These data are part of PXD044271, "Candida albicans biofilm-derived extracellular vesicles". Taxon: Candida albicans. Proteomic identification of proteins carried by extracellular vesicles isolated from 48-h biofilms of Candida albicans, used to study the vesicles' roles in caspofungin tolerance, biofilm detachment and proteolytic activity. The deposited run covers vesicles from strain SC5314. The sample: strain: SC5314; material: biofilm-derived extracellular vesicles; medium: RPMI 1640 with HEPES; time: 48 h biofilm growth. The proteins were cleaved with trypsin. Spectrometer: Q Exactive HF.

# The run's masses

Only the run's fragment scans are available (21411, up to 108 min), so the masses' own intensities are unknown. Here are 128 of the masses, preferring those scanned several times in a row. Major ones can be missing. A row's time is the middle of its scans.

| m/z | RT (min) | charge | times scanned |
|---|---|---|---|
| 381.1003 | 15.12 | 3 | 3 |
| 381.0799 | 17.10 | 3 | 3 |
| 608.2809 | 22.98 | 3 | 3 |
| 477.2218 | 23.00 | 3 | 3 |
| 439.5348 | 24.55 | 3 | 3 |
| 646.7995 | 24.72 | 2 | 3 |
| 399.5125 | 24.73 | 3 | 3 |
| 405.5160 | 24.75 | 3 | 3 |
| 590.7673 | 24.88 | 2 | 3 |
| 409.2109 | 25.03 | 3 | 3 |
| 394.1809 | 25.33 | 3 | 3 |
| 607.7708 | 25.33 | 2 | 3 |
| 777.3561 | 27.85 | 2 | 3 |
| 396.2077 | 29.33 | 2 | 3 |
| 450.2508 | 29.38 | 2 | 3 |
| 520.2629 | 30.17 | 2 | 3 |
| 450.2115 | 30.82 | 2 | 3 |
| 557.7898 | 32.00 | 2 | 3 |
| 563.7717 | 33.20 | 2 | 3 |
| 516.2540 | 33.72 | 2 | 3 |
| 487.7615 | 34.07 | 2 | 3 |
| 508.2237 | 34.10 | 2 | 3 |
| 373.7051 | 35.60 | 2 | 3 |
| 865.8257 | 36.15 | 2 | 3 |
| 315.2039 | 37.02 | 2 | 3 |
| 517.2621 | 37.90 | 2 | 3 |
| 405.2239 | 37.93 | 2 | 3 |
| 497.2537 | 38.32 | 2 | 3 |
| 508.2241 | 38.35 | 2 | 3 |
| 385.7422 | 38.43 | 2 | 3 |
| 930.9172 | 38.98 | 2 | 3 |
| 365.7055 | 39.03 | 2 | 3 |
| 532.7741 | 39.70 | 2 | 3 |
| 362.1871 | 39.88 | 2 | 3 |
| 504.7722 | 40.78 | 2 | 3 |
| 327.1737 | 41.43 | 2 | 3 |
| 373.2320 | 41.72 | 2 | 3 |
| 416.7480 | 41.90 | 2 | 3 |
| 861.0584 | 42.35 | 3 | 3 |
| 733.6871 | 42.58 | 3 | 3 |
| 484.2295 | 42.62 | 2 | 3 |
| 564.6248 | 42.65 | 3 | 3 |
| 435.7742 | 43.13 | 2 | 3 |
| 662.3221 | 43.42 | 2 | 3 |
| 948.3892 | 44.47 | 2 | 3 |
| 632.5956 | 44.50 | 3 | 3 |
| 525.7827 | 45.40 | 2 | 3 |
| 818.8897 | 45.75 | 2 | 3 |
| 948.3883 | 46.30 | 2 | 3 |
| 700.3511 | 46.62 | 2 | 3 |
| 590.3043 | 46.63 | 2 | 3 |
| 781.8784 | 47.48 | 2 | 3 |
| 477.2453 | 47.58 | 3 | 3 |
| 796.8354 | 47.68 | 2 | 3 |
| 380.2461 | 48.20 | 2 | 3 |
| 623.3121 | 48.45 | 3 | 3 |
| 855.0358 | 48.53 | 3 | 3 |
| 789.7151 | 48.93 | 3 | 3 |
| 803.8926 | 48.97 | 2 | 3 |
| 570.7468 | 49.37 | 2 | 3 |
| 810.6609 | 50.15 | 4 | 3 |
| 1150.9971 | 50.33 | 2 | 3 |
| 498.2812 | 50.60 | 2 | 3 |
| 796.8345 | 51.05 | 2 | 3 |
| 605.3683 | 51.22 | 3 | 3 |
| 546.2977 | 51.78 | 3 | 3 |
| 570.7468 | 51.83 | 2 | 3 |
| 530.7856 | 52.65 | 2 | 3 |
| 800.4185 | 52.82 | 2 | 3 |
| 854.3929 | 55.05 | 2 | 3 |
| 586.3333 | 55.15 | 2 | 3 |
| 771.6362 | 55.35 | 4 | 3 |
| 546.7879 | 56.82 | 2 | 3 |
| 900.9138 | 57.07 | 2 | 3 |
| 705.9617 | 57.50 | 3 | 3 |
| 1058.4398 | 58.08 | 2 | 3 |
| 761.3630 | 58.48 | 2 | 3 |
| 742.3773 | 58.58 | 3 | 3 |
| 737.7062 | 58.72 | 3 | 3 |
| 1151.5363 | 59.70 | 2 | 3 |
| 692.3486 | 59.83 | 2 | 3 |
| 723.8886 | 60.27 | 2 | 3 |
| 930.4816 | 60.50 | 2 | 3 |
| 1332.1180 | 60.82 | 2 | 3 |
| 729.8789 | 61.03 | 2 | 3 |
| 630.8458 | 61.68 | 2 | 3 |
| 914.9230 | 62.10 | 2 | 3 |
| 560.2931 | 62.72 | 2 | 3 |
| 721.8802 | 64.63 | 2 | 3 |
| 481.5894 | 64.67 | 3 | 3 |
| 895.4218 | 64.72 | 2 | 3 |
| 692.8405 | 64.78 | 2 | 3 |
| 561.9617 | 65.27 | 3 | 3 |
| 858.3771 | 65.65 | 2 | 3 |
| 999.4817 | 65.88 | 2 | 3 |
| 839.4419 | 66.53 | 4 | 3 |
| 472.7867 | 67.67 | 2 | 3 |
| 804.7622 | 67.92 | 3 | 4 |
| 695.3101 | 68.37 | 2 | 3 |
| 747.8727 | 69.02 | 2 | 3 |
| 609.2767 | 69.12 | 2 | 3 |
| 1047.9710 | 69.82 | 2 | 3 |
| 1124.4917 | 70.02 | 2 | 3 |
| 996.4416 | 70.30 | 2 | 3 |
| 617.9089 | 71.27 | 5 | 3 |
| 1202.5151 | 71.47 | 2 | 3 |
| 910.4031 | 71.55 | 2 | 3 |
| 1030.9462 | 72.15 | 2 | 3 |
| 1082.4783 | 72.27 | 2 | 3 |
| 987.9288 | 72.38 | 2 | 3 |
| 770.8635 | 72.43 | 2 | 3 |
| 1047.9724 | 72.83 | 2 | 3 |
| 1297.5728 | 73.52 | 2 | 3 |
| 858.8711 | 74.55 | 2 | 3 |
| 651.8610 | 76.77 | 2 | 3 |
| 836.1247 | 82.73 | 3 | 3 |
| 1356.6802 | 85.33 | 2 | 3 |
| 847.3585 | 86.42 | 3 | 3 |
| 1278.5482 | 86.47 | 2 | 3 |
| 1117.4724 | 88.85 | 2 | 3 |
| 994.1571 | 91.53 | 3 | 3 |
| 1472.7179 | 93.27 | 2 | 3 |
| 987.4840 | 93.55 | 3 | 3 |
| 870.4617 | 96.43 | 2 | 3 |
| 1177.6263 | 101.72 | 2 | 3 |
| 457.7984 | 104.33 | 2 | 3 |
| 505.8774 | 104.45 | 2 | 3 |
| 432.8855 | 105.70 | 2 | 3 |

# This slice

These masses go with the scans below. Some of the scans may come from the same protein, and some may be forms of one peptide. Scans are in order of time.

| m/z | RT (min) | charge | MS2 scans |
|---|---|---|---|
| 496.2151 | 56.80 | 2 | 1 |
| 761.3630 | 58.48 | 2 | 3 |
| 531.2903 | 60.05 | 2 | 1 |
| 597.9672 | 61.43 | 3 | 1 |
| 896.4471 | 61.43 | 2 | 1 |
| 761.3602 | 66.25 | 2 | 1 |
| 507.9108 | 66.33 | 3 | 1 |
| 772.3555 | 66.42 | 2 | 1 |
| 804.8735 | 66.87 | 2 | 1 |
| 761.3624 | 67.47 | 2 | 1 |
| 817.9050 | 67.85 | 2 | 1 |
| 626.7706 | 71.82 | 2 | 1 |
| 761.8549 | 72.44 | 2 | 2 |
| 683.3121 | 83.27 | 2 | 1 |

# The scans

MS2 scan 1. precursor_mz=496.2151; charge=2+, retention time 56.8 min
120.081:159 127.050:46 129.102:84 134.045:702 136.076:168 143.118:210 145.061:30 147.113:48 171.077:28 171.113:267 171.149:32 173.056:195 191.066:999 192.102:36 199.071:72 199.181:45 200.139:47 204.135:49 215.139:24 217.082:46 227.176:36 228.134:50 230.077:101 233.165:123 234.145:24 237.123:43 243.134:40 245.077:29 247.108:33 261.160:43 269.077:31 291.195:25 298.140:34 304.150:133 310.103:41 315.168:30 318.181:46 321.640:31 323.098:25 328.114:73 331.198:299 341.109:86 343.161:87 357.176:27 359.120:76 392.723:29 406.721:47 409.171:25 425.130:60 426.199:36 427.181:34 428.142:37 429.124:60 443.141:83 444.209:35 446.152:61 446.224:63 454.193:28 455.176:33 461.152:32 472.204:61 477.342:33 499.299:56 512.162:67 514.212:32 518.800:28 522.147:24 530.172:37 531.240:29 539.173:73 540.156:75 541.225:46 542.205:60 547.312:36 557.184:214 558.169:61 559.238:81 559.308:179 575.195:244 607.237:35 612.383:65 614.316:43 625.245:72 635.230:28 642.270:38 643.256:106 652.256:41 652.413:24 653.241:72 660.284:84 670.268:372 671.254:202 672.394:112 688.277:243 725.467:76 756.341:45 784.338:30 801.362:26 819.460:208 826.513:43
Proposed peptides: {"ESEDNILGD": "secure, 99%"}
Fragment assignments:
* 134.045 = y1 +D
* 191.066 = y2 +G
* 304.150 = y3 +L
* 217.082 = b2 +ES
* 461.152 = b4 +ED
* 575.195 = b5 +N
* 688.277 = b6 +I
* 801.362 = b7 +L
* 173.056 = y2-H2O
* 199.071 = b2-H2O
* 328.114 = b3-H2O
* 443.141 = b4-H2O
* 557.184 = b5-H2O
* 558.169 = b5-NH3
* 670.268 = b6-H2O
* 671.254 = b6-NH3
* 784.338 = b7-NH3
* 660.284 = a6
* 143.118 = int LG-CO
* 171.113 = int LG
* 199.181 = int IL-CO
* 200.139 = int NI-CO
* 227.176 = int IL
* 228.134 = int NI
* 230.077 = int DN
* 245.077 = int ED
* 341.109 = int EDN-H2O
* 343.161 = int DNI
* 359.120 = int EDN
* 446.152 = int SEDN
* 472.204 = int EDNI

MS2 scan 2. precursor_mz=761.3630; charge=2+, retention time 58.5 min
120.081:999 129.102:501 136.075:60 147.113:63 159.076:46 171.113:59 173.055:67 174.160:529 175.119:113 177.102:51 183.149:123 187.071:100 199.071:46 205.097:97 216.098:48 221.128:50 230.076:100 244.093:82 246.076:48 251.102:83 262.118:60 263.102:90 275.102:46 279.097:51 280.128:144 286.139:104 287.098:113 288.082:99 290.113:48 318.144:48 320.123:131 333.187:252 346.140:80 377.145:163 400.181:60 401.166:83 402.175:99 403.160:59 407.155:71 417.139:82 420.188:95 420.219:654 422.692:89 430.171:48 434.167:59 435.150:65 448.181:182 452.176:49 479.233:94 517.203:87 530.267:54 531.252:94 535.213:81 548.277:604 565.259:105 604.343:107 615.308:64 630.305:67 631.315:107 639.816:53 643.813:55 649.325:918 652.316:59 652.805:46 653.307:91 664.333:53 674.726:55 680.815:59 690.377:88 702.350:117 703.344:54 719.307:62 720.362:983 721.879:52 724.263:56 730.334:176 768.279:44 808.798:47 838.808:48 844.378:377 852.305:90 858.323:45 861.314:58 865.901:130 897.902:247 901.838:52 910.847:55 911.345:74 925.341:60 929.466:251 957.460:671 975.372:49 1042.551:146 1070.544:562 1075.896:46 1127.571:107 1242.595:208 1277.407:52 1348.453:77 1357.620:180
Proposed peptides: {"IRESEDNILGDNF": "secure, 99%"}
Fragment assignments:
* 280.128 = y2 +NF
* 452.176 = y4 +GD
* 565.259 = y5 +L
* 615.308 = b5
* 730.334 = b6 +D
* 844.378 = b7 +N
* 422.692 = b7++
* 957.460 = b8 +I
* 479.233 = b8++
* 1070.544 = b9 +L
* 1127.571 = b10 +G
* 1242.595 = b11 +D
* 262.118 = y2-H2O
* 263.102 = y2-NH3
* 377.145 = y3-H2O
* 434.167 = y4-H2O
* 435.150 = y4-NH3
* 929.466 = a8
* 1042.551 = a9
* 286.139 = int LGD
* 287.098 = int GDN
* 400.181 = int LGDN
* 120.081 = imm(F)

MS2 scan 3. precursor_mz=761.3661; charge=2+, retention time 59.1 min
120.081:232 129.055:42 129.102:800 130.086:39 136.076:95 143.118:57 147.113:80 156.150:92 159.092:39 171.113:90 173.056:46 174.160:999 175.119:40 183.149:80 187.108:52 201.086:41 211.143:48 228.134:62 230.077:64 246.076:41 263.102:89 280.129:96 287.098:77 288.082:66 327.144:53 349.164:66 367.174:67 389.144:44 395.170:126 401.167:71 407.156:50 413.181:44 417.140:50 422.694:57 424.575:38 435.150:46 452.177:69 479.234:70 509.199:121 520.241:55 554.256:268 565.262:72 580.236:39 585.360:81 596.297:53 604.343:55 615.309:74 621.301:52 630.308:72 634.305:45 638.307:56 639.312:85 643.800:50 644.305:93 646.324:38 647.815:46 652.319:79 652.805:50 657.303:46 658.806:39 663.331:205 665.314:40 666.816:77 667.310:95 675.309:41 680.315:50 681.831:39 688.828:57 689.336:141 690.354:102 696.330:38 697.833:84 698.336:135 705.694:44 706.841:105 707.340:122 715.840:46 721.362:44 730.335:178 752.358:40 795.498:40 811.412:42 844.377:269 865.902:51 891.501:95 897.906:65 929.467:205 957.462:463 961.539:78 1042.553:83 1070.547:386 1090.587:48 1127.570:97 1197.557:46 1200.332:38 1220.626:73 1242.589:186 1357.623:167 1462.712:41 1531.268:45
The same precursor as scan 2. Shared peaks include that scan's b8, b8++, b9, b10, b11, y2, y4 and y5.
Proposed peptides: {"IRESEDNILGDNF": "secure, 99%"}
Fragment assignments:
* 280.129 = y2 +NF
* 452.177 = y4 +GD
* 565.262 = y5 +L
* 615.309 = b5
* 730.335 = b6 +D
* 844.377 = b7 +N
* 422.694 = b7++
* 957.462 = b8 +I
* 479.234 = b8++
* 1070.547 = b9 +L
* 1127.570 = b10 +G
* 1242.589 = b11 +D
* 263.102 = y2-NH3
* 435.150 = y4-NH3
* 929.467 = a8
* 1042.553 = a9
* 752.358 = parent-H2O++
* 287.098 = int GDN
* 120.081 = imm(F)

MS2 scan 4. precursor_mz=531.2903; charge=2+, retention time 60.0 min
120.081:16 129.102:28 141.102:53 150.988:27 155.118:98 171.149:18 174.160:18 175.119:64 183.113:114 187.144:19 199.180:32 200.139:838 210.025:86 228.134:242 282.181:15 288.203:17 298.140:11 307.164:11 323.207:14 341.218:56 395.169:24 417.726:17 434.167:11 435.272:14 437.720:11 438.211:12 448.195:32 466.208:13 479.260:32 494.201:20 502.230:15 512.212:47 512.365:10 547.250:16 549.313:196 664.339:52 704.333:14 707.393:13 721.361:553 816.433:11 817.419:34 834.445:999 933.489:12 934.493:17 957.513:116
Proposed peptides: {"NILGDNFLR": "secure, 99%"}
Fragment assignments:
* 175.119 = y1 +R
* 288.203 = y2 +L
* 435.272 = y3 +F
* 549.313 = y4 +N
* 664.339 = y5 +D
* 721.361 = y6 +G
* 834.445 = y7 +L
* 417.726 = y7++
* 228.134 = b2 +NI
* 341.218 = b3 +L
* 704.333 = y6-NH3
* 816.433 = y7-H2O
* 817.419 = y7-NH3
* 323.207 = b3-H2O
* 200.139 = a2
* 434.167 = int GDNF
* 120.081 = imm(F)

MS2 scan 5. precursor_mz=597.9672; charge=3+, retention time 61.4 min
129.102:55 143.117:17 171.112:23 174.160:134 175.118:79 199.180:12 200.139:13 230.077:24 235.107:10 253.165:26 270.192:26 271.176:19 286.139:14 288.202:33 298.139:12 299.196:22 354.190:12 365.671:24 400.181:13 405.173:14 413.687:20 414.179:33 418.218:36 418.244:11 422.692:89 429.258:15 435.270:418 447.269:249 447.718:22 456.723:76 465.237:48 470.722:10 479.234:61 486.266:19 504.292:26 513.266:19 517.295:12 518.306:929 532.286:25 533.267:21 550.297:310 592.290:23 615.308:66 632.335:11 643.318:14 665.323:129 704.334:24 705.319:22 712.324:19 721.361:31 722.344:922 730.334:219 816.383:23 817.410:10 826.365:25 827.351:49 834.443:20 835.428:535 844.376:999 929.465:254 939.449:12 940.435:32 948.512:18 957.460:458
Relative to scan 3, this peptide measures about 270.16 Da heavier. Recurring here: scan 3's b5, b6, b7, b7++, b8 and b8++. Shifted by that mass: that scan's y2 to 550.297 (y4 here), y4 to 722.344 (y6 here), y5 to 835.428 (y7 here).
Proposed peptides: {"IRESEDNILGDN[+0.9840]FLR": "secure, 99%"}
Fragment assignments:
* 175.118 = y1 +R
* 288.202 = y2 +L
* 435.270 = y3 +F
* 550.297 = y4 +N[+0.9840]
* 665.323 = y5 +D
* 722.344 = y6 +G
* 835.428 = y7 +L
* 418.218 = y7++
* 948.512 = y8 +I
* 270.192 = b2 +IR
* 486.266 = b4 +ES
* 615.308 = b5 +E
* 730.334 = b6 +D
* 365.671 = b6++
* 844.376 = b7 +N
* 422.692 = b7++
* 957.460 = b8 +I
* 479.234 = b8++
* 271.176 = y2-NH3
* 418.244 = y3-NH3
* 532.286 = y4-H2O
* 533.267 = y4-NH3
* 704.334 = y6-H2O
* 705.319 = y6-NH3
* 817.410 = y7-H2O
* 253.165 = b2-NH3
* 712.324 = b6-H2O
* 826.365 = b7-H2O
* 827.351 = b7-NH3
* 413.687 = b7-H2O++
* 414.179 = b7-NH3++
* 939.449 = b8-H2O
* 940.435 = b8-NH3
* 470.722 = b8-NH3++
* 816.383 = a7
* 929.465 = a8
* 592.290 = parent-NH3+++
* 143.117 = int LG-CO
* 171.112 = int LG
* 230.077 = int DN
* 286.139 = int LGD

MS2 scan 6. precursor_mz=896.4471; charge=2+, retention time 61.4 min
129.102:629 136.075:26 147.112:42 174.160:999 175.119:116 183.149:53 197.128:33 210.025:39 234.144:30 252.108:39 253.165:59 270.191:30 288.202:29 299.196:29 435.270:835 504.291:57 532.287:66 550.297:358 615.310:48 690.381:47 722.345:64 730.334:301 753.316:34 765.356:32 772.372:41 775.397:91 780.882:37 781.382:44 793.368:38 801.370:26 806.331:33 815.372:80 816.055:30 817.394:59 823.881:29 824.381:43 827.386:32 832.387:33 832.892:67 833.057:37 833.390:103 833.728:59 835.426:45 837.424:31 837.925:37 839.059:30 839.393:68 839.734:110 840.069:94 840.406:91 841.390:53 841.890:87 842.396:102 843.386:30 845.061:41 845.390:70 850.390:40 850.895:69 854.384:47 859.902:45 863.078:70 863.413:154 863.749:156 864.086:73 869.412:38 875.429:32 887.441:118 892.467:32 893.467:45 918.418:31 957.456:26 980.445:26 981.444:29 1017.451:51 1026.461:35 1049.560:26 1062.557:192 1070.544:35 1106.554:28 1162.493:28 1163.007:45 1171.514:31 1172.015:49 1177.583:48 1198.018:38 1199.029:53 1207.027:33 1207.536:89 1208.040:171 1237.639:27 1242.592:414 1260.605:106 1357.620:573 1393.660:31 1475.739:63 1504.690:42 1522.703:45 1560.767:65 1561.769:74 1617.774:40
The same neutral mass as scan 5, at another charge and at about the same time. Shared peaks include scan 5's b6, b8, y1, y2, y3, y4, y6 and y7.
Proposed peptides: {"IRESEDNILGDN[+0.9840]FLR": "secure, 99%"}
Fragment assignments:
* 175.119 = y1 +R
* 288.202 = y2 +L
* 435.270 = y3 +F
* 550.297 = y4 +N[+0.9840]
* 722.345 = y6 +GD
* 835.426 = y7 +L
* 1062.557 = y9 +NI
* 1177.583 = y10 +D
* 1393.660 = y12 +SE
* 1522.703 = y13 +E
* 270.191 = b2 +IR
* 615.310 = b5 +ESE
* 730.334 = b6 +D
* 957.456 = b8 +NI
* 1070.544 = b9 +L
* 1242.592 = b11 +GD
* 1357.620 = b12 +N[+0.9840]
* 1504.690 = b13 +F
* 1617.774 = b14 +L
* 532.287 = y4-H2O
* 253.165 = b2-NH3
* 887.441 = parent-H2O++

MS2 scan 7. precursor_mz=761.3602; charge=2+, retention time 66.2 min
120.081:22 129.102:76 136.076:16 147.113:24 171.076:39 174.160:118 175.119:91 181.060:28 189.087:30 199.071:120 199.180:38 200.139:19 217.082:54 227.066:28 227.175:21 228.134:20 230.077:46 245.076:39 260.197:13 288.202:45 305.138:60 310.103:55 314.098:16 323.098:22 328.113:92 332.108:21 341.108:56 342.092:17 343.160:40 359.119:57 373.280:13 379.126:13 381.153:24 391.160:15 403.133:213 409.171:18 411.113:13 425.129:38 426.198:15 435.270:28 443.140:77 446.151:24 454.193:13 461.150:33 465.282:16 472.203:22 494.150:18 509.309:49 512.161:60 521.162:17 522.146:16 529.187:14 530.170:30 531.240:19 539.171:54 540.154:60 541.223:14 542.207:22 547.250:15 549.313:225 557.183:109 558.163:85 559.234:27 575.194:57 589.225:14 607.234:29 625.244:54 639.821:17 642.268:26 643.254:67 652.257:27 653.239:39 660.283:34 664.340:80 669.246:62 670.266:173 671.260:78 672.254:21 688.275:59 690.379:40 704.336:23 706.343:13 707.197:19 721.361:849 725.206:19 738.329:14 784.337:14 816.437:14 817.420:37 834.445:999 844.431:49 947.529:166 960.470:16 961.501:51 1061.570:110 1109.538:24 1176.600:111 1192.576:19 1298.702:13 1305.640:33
Against scan 4, this peptide measures about 460.14 Da heavier. Recurring here: that scan's y1, y2, y3, y4, y5, y6 and y7. Moved by the same mass: scan 4's b2 to 688.275 (b6 here).
Proposed peptides: {"ESEDNILGDNFLR": "secure, 99%"}
Fragment assignments:
* 175.119 = y1 +R
* 288.202 = y2 +L
* 435.270 = y3 +F
* 549.313 = y4 +N
* 664.340 = y5 +D
* 721.361 = y6 +G
* 834.445 = y7 +L
* 947.529 = y8 +I
* 1061.570 = y9 +N
* 1176.600 = y10 +D
* 1305.640 = y11 +E
* 217.082 = b2 +ES
* 461.150 = b4 +ED
* 575.194 = b5 +N
* 688.275 = b6 +I
* 704.336 = y6-NH3
* 816.437 = y7-H2O
* 817.420 = y7-NH3
* 199.071 = b2-H2O
* 328.113 = b3-H2O
* 443.140 = b4-H2O
* 557.183 = b5-H2O
* 558.163 = b5-NH3
* 670.266 = b6-H2O
* 784.337 = b7-NH3
* 189.087 = a2
* 660.283 = a6
* 199.180 = int IL-CO
* 200.139 = int NI-CO
* 227.066 = int ED-H2O
* 227.175 = int IL
* 228.134 = int NI
* 230.077 = int DN
* 245.076 = int ED
* 314.098 = int SED-H2O
* 332.108 = int SED
* 341.108 = int EDN-H2O
* 343.160 = int DNI
* 359.119 = int EDN
* 446.151 = int SEDN
* 472.203 = int EDNI
* 120.081 = imm(F)

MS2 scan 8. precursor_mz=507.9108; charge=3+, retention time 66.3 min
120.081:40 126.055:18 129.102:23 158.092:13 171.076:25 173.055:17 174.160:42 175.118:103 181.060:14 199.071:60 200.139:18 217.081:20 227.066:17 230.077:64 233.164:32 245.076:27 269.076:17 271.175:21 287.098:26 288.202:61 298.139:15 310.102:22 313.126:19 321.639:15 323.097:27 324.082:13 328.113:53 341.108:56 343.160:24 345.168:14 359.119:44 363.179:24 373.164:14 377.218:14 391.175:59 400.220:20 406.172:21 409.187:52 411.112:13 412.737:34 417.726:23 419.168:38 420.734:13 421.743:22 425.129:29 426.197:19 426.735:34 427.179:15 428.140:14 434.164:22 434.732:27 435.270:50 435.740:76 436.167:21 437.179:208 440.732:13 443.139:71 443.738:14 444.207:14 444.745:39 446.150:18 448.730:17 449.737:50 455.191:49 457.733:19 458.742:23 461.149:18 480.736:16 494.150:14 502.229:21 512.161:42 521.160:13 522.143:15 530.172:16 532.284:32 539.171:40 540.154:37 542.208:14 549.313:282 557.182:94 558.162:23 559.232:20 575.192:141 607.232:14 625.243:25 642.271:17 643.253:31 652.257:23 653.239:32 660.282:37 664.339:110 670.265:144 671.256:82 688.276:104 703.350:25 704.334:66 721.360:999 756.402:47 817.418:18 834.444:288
Same neutral mass as scan 7, in a different charge state and at about the same time. Recurring here: that scan's b6, y1, y2, y3, y4, y5, y6 and y7.
Proposed peptides: {"ESEDNILGDNFLR": "secure, 99%"}
Fragment assignments:
* 175.118 = y1 +R
* 288.202 = y2 +L
* 435.270 = y3 +F
* 549.313 = y4 +N
* 664.339 = y5 +D
* 721.360 = y6 +G
* 834.444 = y7 +L
* 417.726 = y7++
* 217.081 = b2 +ES
* 461.149 = b4 +ED
* 575.192 = b5 +N
* 688.276 = b6 +I
* 158.092 = y1-NH3
* 271.175 = y2-NH3
* 532.284 = y4-NH3
* 703.350 = y6-H2O
* 704.334 = y6-NH3
* 817.418 = y7-NH3
* 199.071 = b2-H2O
* 328.113 = b3-H2O
* 443.139 = b4-H2O
* 557.182 = b5-H2O
* 558.162 = b5-NH3
* 670.265 = b6-H2O
* 671.256 = b6-NH3
* 660.282 = a6
* 502.229 = parent-NH3+++
* 173.055 = int GD
* 227.066 = int ED-H2O
* 230.077 = int DN
* 245.076 = int ED
* 287.098 = int GDN
* 341.108 = int EDN-H2O
* 343.160 = int DNI
* 359.119 = int EDN
* 434.164 = int GDNF
* 446.150 = int SEDN
* 120.081 = imm(F)

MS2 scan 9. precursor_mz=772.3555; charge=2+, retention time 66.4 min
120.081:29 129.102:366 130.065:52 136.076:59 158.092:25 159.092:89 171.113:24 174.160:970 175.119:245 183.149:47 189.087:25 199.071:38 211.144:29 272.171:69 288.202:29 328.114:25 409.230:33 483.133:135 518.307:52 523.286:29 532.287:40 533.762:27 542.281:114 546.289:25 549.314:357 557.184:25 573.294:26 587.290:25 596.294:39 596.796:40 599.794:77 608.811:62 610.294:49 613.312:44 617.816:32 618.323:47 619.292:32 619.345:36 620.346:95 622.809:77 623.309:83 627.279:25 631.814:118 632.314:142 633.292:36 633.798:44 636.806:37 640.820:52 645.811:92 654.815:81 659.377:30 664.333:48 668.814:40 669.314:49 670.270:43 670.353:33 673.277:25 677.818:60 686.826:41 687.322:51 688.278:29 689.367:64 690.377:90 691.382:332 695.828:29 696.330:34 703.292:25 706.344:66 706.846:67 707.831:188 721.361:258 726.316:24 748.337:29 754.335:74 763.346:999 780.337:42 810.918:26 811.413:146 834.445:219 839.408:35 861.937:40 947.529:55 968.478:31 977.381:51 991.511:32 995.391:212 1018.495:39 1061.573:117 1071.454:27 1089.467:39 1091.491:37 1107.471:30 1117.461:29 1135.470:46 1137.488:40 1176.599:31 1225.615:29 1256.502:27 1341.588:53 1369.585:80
Against scan 8, the neutral mass is about 21.99 Da heavier. Recurring here: scan 8's y1, y2, y4, y6 and y7. Moved by the same mass: that scan's b4 to 483.133.
Proposed peptides: {"ESEDNILGDNFLR plus a sodium ion in place of a proton (+21.982 Da), site not determined": "probable, 90%"}
Fragment assignments:
* 175.119 = y1 +R
* 288.202 = y2 +L
* 549.314 = y4 +NF
* 721.361 = y6 +GD
* 834.445 = y7 +L
* 947.529 = y8 +I
* 1061.573 = y9 +N
* 1176.599 = y10 +D
* 707.831 = y12++ +SE[+21.9819]
* 483.133 = b4
* 995.391 = b9
* 1256.502 = b11 +NF
* 1369.585 = b12 +L
* 158.092 = y1-NH3
* 532.287 = y4-NH3
* 199.071 = b2-H2O
* 977.381 = b9-H2O
* 189.087 = a2
* 1341.588 = a12
* 763.346 = parent-H2O++
* 120.081 = imm(F)

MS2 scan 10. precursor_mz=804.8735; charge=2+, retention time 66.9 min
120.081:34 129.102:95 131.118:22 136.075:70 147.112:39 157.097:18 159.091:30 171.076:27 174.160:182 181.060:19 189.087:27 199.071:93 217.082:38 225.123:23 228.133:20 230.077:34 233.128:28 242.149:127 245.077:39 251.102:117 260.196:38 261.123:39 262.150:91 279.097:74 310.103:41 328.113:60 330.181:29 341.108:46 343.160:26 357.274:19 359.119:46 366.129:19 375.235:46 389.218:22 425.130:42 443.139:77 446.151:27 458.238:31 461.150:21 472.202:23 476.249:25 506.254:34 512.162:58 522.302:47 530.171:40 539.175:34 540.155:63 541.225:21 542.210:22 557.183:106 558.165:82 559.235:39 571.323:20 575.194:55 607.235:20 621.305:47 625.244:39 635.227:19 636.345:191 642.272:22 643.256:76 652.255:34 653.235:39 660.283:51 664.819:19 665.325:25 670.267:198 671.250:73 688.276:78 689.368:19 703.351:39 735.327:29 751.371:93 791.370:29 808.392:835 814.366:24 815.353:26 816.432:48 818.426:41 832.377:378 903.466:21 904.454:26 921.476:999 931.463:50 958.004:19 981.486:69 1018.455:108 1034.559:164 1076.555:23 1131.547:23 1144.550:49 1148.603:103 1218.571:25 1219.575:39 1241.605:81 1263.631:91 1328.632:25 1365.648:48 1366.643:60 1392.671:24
Compared with scan 8, this peptide measures about 87.02 Da heavier. The peaks in common include that scan's b2, b4, b5 and b6. Shifted by that mass: scan 8's y3 to 522.302 (y4 here), y4 to 636.345 (y5 here), y5 to 751.371 (y6 here), y6 to 808.392 (y7 here), y7 to 921.476 (y8 here).
Proposed peptides: {"ESEDNILGDNFLRS": "probable, 90%"}
Fragment assignments:
* 262.150 = y2 +RS
* 375.235 = y3 +L
* 522.302 = y4 +F
* 636.345 = y5 +N
* 751.371 = y6 +D
* 808.392 = y7 +G
* 921.476 = y8 +L
* 1034.559 = y9 +I
* 1148.603 = y10 +N
* 1263.631 = y11 +D
* 1392.671 = y12 +E
* 217.082 = b2 +ES
* 461.150 = b4 +ED
* 575.194 = b5 +N
* 688.276 = b6 +I
* 791.370 = y7-NH3
* 903.466 = y8-H2O
* 904.454 = y8-NH3
* 199.071 = b2-H2O
* 328.113 = b3-H2O
* 443.139 = b4-H2O
* 557.183 = b5-H2O
* 558.165 = b5-NH3
* 670.267 = b6-H2O
* 671.250 = b6-NH3
* 189.087 = a2
* 660.283 = a6
* 228.133 = int NI
* 230.077 = int DN
* 245.077 = int ED
* 341.108 = int EDN-H2O
* 343.160 = int DNI
* 359.119 = int EDN
* 446.151 = int SEDN
* 472.202 = int EDNI
* 120.081 = imm(F)

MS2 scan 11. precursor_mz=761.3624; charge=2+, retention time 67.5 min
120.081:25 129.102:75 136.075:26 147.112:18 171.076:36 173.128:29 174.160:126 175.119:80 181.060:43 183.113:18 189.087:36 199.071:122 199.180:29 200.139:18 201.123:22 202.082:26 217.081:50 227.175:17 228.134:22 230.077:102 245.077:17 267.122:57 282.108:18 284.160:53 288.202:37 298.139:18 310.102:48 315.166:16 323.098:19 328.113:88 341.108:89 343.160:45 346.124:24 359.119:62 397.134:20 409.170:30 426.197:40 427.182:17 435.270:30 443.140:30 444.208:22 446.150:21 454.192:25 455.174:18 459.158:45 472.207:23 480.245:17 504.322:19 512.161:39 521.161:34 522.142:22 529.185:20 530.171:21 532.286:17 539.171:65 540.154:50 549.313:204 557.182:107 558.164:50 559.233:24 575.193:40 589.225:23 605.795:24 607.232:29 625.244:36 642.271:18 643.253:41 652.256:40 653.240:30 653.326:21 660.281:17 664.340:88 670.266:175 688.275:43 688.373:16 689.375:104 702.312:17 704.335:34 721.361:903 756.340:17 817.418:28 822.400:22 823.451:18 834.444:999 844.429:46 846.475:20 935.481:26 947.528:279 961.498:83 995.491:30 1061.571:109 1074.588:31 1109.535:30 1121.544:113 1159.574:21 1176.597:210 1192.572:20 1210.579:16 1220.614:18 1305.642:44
The same neutral mass as scan 8, at another charge. Recurring here: scan 8's b6, y1, y2, y3, y4, y5, y6 and y7.
Proposed peptides: {"ESEDNILGDNFLR": "secure, 99%"}
Fragment assignments:
* 175.119 = y1 +R
* 288.202 = y2 +L
* 435.270 = y3 +F
* 549.313 = y4 +N
* 664.340 = y5 +D
* 721.361 = y6 +G
* 834.444 = y7 +L
* 947.528 = y8 +I
* 1061.571 = y9 +N
* 1176.597 = y10 +D
* 1305.642 = y11 +E
* 653.326 = y11++
* 217.081 = b2 +ES
* 346.124 = b3 +E
* 575.193 = b5 +DN
* 688.275 = b6 +I
* 532.286 = y4-NH3
* 704.335 = y6-NH3
* 817.418 = y7-NH3
* 1159.574 = y10-NH3
* 199.071 = b2-H2O
* 328.113 = b3-H2O
* 443.140 = b4-H2O
* 557.182 = b5-H2O
* 558.164 = b5-NH3
* 670.266 = b6-H2O
* 189.087 = a2
* 660.281 = a6
* 199.180 = int IL-CO
* 200.139 = int NI-CO
* 202.082 = int DN-CO
* 227.175 = int IL
* 228.134 = int NI
* 230.077 = int DN
* 245.077 = int ED
* 341.108 = int EDN-H2O
* 343.160 = int DNI
* 359.119 = int EDN
* 446.150 = int SEDN
* 120.081 = imm(F)
Looks chimeric with: ISTVGELNDLFADK (2+, m/z 761.39): y1 147.112, b2 201.123, y4 480.245, y7 822.400, y8 935.481, y10 1121.544, y11 1220.614

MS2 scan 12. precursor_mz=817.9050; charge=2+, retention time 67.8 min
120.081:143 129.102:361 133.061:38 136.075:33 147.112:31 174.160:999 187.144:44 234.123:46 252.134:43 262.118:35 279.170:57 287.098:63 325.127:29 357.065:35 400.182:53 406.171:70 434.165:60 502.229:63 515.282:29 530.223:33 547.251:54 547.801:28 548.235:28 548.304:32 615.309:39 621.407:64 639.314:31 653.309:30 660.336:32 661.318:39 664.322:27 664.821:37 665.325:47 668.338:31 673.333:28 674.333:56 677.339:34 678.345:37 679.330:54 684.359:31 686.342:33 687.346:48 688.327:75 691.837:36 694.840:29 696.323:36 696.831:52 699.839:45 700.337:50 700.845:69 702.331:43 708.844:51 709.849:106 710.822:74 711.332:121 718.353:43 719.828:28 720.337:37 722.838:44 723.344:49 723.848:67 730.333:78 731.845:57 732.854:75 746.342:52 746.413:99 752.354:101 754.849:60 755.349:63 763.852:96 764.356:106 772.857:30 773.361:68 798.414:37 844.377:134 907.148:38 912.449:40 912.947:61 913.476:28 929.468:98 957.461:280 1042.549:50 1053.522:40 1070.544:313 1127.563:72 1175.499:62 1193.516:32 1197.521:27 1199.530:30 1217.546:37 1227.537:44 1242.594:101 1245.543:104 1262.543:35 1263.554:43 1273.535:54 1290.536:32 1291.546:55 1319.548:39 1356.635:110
Against scan 3, the neutral mass is about 113.08 Da heavier. Recurring here: that scan's b5, b6, b7, b8, b9, b10 and b11. Shifted by that mass: scan 3's y5 to 678.345 (y6 here).
Proposed peptides: {"IRESEDNILGDNFL": "secure, 99%"}
Fragment assignments:
* 279.170 = y2 +FL
* 678.345 = y6
* 615.309 = b5
* 730.333 = b6 +D
* 844.377 = b7 +N
* 957.461 = b8 +I
* 1070.544 = b9 +L
* 1127.563 = b10 +G
* 1242.594 = b11 +D
* 1356.635 = b12 +N
* 752.354 = b13++ +F
* 547.251 = y5-H2O
* 548.235 = y5-NH3
* 660.336 = y6-H2O
* 661.318 = y6-NH3
* 1053.522 = b9-NH3
* 929.468 = a8
* 1042.549 = a9
* 287.098 = int GDN
* 400.182 = int LGDN
* 434.165 = int GDNF
* 120.081 = imm(F)

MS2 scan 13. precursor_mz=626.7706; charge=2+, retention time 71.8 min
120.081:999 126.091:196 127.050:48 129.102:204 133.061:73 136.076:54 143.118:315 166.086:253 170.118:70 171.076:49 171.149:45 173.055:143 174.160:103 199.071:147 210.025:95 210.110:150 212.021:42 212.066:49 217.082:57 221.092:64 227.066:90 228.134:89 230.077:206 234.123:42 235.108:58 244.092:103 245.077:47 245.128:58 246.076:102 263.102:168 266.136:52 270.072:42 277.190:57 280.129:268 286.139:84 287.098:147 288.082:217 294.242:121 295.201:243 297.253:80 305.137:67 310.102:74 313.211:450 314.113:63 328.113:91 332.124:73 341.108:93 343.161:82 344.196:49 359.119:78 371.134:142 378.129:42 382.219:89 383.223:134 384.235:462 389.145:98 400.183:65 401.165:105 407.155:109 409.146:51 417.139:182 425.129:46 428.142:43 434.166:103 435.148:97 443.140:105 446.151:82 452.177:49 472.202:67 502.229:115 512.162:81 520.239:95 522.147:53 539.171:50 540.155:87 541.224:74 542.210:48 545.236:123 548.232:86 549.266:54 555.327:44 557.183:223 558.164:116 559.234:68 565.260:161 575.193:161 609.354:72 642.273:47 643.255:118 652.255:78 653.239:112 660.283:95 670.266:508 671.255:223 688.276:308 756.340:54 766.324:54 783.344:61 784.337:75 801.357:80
Compared with scan 1, the neutral mass is about 261.11 Da heavier. The peaks in common include that scan's b2, b5, b6 and b7. Moved by the same mass: that scan's y2 to 452.177 (y4 here), y3 to 565.260 (y5 here).
Proposed peptides: {"ESEDNILGDNF": "secure, 99%"}
Fragment assignments:
* 166.086 = y1 +F
* 280.129 = y2 +N
* 452.177 = y4 +GD
* 565.260 = y5 +L
* 217.082 = b2 +ES
* 575.193 = b5 +EDN
* 688.276 = b6 +I
* 801.357 = b7 +L
* 263.102 = y2-NH3
* 378.129 = y3-NH3
* 434.166 = y4-H2O
* 435.148 = y4-NH3
* 548.232 = y5-NH3
* 199.071 = b2-H2O
* 328.113 = b3-H2O
* 443.140 = b4-H2O
* 557.183 = b5-H2O
* 558.164 = b5-NH3
* 670.266 = b6-H2O
* 671.255 = b6-NH3
* 783.344 = b7-H2O
* 784.337 = b7-NH3
* 660.283 = a6
* 286.139 = int LGD
* 287.098 = int GDN
* 341.108 = int EDN-H2O
* 343.161 = int DNI
* 359.119 = int EDN
* 400.183 = int LGDN
* 446.151 = int SEDN
* 472.202 = int EDNI
* 120.081 = imm(F)

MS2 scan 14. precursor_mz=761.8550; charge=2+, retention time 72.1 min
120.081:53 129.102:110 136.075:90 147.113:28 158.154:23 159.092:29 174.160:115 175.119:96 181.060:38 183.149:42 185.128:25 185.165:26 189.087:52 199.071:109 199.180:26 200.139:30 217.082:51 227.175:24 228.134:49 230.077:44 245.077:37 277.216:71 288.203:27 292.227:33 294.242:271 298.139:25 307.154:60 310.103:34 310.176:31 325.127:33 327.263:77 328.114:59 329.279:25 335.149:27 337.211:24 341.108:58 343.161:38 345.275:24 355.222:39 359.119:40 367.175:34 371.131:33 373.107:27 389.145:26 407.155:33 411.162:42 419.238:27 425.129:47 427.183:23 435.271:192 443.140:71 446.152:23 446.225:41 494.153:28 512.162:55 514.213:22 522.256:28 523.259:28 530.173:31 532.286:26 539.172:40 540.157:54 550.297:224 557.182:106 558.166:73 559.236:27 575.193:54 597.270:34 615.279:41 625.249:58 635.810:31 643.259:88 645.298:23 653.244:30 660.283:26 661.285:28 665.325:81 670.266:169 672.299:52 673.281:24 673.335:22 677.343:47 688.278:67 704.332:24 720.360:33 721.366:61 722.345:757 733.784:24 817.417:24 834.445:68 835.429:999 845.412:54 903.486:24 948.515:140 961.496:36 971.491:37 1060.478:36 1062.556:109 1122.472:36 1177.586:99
Against scan 8, the neutral mass is about 0.98 Da heavier. The peaks in common include that scan's b2, b5, b6, y1, y2 and y3. Moved by the same mass: scan 8's y4 to 550.297, y5 to 665.325, y6 to 722.345, y7 to 835.429.
Proposed peptides: {"ESEDNILGDN[+0.9840]FLR": "secure, 99%"}
Fragment assignments:
* 175.119 = y1 +R
* 288.203 = y2 +L
* 435.271 = y3 +F
* 550.297 = y4 +N[+0.9840]
* 665.325 = y5 +D
* 722.345 = y6 +G
* 835.429 = y7 +L
* 948.515 = y8 +I
* 1062.556 = y9 +N
* 1177.586 = y10 +D
* 217.082 = b2 +ES
* 575.193 = b5 +EDN
* 688.278 = b6 +I
* 532.286 = y4-H2O
* 704.332 = y6-H2O
* 817.417 = y7-H2O
* 645.298 = y11-NH3++
* 199.071 = b2-H2O
* 328.114 = b3-H2O
* 443.140 = b4-H2O
* 557.182 = b5-H2O
* 558.166 = b5-NH3
* 670.266 = b6-H2O
* 189.087 = a2
* 660.283 = a6
* 199.180 = int IL-CO
* 200.139 = int NI-CO
* 227.175 = int IL
* 228.134 = int NI
* 230.077 = int DN
* 245.077 = int ED
* 341.108 = int EDN-H2O
* 343.161 = int DNI
* 359.119 = int EDN
* 446.152 = int SEDN
* 120.081 = imm(F)

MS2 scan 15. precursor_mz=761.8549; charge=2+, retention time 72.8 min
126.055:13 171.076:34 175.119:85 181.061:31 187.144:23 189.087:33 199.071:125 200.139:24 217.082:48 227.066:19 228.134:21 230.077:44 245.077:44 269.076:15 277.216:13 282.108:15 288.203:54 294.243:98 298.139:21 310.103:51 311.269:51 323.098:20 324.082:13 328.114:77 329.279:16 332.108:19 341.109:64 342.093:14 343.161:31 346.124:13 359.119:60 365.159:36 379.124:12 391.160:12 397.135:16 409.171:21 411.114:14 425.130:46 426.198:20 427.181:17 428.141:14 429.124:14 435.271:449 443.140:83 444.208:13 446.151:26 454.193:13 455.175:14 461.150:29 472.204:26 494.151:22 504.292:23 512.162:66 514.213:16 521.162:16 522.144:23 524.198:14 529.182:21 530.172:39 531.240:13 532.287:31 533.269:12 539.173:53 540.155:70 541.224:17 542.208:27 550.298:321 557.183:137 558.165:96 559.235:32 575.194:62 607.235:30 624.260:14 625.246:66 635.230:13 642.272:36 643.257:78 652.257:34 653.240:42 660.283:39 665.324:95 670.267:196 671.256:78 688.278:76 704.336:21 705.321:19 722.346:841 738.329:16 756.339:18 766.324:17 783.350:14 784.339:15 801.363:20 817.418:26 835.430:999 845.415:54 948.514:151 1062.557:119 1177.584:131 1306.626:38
Same precursor as scan 14. The peaks in common include that scan's y3, y4, y5, y6, y7, y8, y9 and y10.
Proposed peptides: {"ESEDNILGDN[+0.9840]FLR": "secure, 99%"}
Fragment assignments:
* 175.119 = y1 +R
* 288.203 = y2 +L
* 435.271 = y3 +F
* 550.298 = y4 +N[+0.9840]
* 665.324 = y5 +D
* 722.346 = y6 +G
* 835.430 = y7 +L
* 948.514 = y8 +I
* 1062.557 = y9 +N
* 1177.584 = y10 +D
* 1306.626 = y11 +E
* 217.082 = b2 +ES
* 346.124 = b3 +E
* 461.150 = b4 +D
* 575.194 = b5 +N
* 688.278 = b6 +I
* 801.363 = b7 +L
* 532.287 = y4-H2O
* 533.269 = y4-NH3
* 704.336 = y6-H2O
* 705.321 = y6-NH3
* 817.418 = y7-H2O
* 199.071 = b2-H2O
* 328.114 = b3-H2O
* 443.140 = b4-H2O
* 557.183 = b5-H2O
* 558.165 = b5-NH3
* 670.267 = b6-H2O
* 671.256 = b6-NH3
* 783.350 = b7-H2O
* 784.339 = b7-NH3
* 189.087 = a2
* 660.283 = a6
* 200.139 = int NI-CO
* 227.066 = int ED-H2O
* 228.134 = int NI
* 230.077 = int DN
* 245.077 = int ED
* 332.108 = int SED
* 341.109 = int EDN-H2O
* 343.161 = int DNI
* 359.119 = int EDN
* 446.151 = int SEDN
* 472.204 = int EDNI

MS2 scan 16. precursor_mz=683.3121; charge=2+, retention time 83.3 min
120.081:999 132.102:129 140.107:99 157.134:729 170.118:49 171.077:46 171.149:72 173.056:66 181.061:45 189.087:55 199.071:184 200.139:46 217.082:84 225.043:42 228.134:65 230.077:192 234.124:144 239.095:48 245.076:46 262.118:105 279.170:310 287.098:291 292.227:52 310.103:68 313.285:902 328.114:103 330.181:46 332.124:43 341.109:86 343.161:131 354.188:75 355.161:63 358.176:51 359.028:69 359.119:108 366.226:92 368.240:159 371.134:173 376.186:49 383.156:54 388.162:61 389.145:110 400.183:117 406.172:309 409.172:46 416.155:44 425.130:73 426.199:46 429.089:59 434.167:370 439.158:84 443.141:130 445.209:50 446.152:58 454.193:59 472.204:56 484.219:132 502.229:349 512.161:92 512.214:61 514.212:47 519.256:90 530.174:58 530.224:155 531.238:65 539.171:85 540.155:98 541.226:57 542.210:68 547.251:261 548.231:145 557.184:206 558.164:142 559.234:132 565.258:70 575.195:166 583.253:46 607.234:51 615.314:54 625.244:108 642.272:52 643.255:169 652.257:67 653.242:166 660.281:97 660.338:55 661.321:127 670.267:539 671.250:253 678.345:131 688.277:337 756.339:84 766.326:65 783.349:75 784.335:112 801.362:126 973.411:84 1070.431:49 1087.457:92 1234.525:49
Against scan 13, the neutral mass is about 113.08 Da heavier. Shared peaks include scan 13's b2, b5, b6 and b7. Moved by the same mass: that scan's y1 to 279.170 (y2 here), y4 to 565.258 (y5 here), y5 to 678.345 (y6 here).
Proposed peptides: {"ESEDNILGDNFL": "secure, 99%"}
Fragment assignments:
* 132.102 = y1 +L
* 279.170 = y2 +F
* 565.258 = y5 +GDN
* 678.345 = y6 +L
* 217.082 = b2 +ES
* 575.195 = b5 +EDN
* 688.277 = b6 +I
* 801.362 = b7 +L
* 973.411 = b9 +GD
* 1087.457 = b10 +N
* 1234.525 = b11 +F
* 376.186 = y3-NH3
* 547.251 = y5-H2O
* 548.231 = y5-NH3
* 660.338 = y6-H2O
* 661.321 = y6-NH3
* 199.071 = b2-H2O
* 328.114 = b3-H2O
* 443.141 = b4-H2O
* 557.184 = b5-H2O
* 558.164 = b5-NH3
* 670.267 = b6-H2O
* 671.250 = b6-NH3
* 783.349 = b7-H2O
* 784.335 = b7-NH3
* 1070.431 = b10-NH3
* 189.087 = a2
* 660.281 = a6
* 287.098 = int GDN
* 341.109 = int EDN-H2O
* 343.161 = int DNI
* 359.119 = int EDN
* 400.183 = int LGDN
* 434.167 = int GDNF
* 446.152 = int SEDN
* 472.204 = int EDNI
* 120.081 = imm(F)

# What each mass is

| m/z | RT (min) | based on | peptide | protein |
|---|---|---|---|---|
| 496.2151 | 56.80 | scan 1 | ESEDNILGD | SAP5 (or a close relative) |
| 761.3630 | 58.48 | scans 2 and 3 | IRESEDNILGDNF | SAP5 |
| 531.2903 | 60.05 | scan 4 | NILGDNFLR | SAP5 (or a close relative) |
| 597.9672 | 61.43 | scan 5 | IRESEDNILGDN[+0.9840]FLR | SAP5 |
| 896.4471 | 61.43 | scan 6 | IRESEDNILGDN[+0.9840]FLR | SAP5 |
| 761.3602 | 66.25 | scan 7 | ESEDNILGDNFLR | SAP5 |
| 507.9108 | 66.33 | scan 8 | ESEDNILGDNFLR | SAP5 |
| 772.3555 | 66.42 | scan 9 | ESEDNILGDNFLR, carrying a sodium ion in place of a proton (+21.982 Da) at an undetermined site | SAP5 |
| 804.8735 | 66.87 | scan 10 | ESEDNILGDNFLRS | SAP5 |
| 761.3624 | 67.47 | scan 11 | ESEDNILGDNFLR | SAP5 |
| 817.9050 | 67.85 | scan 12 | IRESEDNILGDNFL | SAP5 |
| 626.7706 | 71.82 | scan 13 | ESEDNILGDNF | SAP5 (or a close relative) |
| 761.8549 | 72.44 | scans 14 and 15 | ESEDNILGDN[+0.9840]FLR | SAP5 |
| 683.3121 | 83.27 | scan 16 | ESEDNILGDNFL | SAP5 |

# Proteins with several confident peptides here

- Scans 1, 2, 3, 4, 5, 6, 7, 8, 9, 10, 11, 12, 13, 14, 15 and 16: 9 peptides of Secreted aspartic protease 5 (SAP5, P43094). These scans cover residues 374-389 of its 418 residues. 3 of the peptides could also come from a close relative.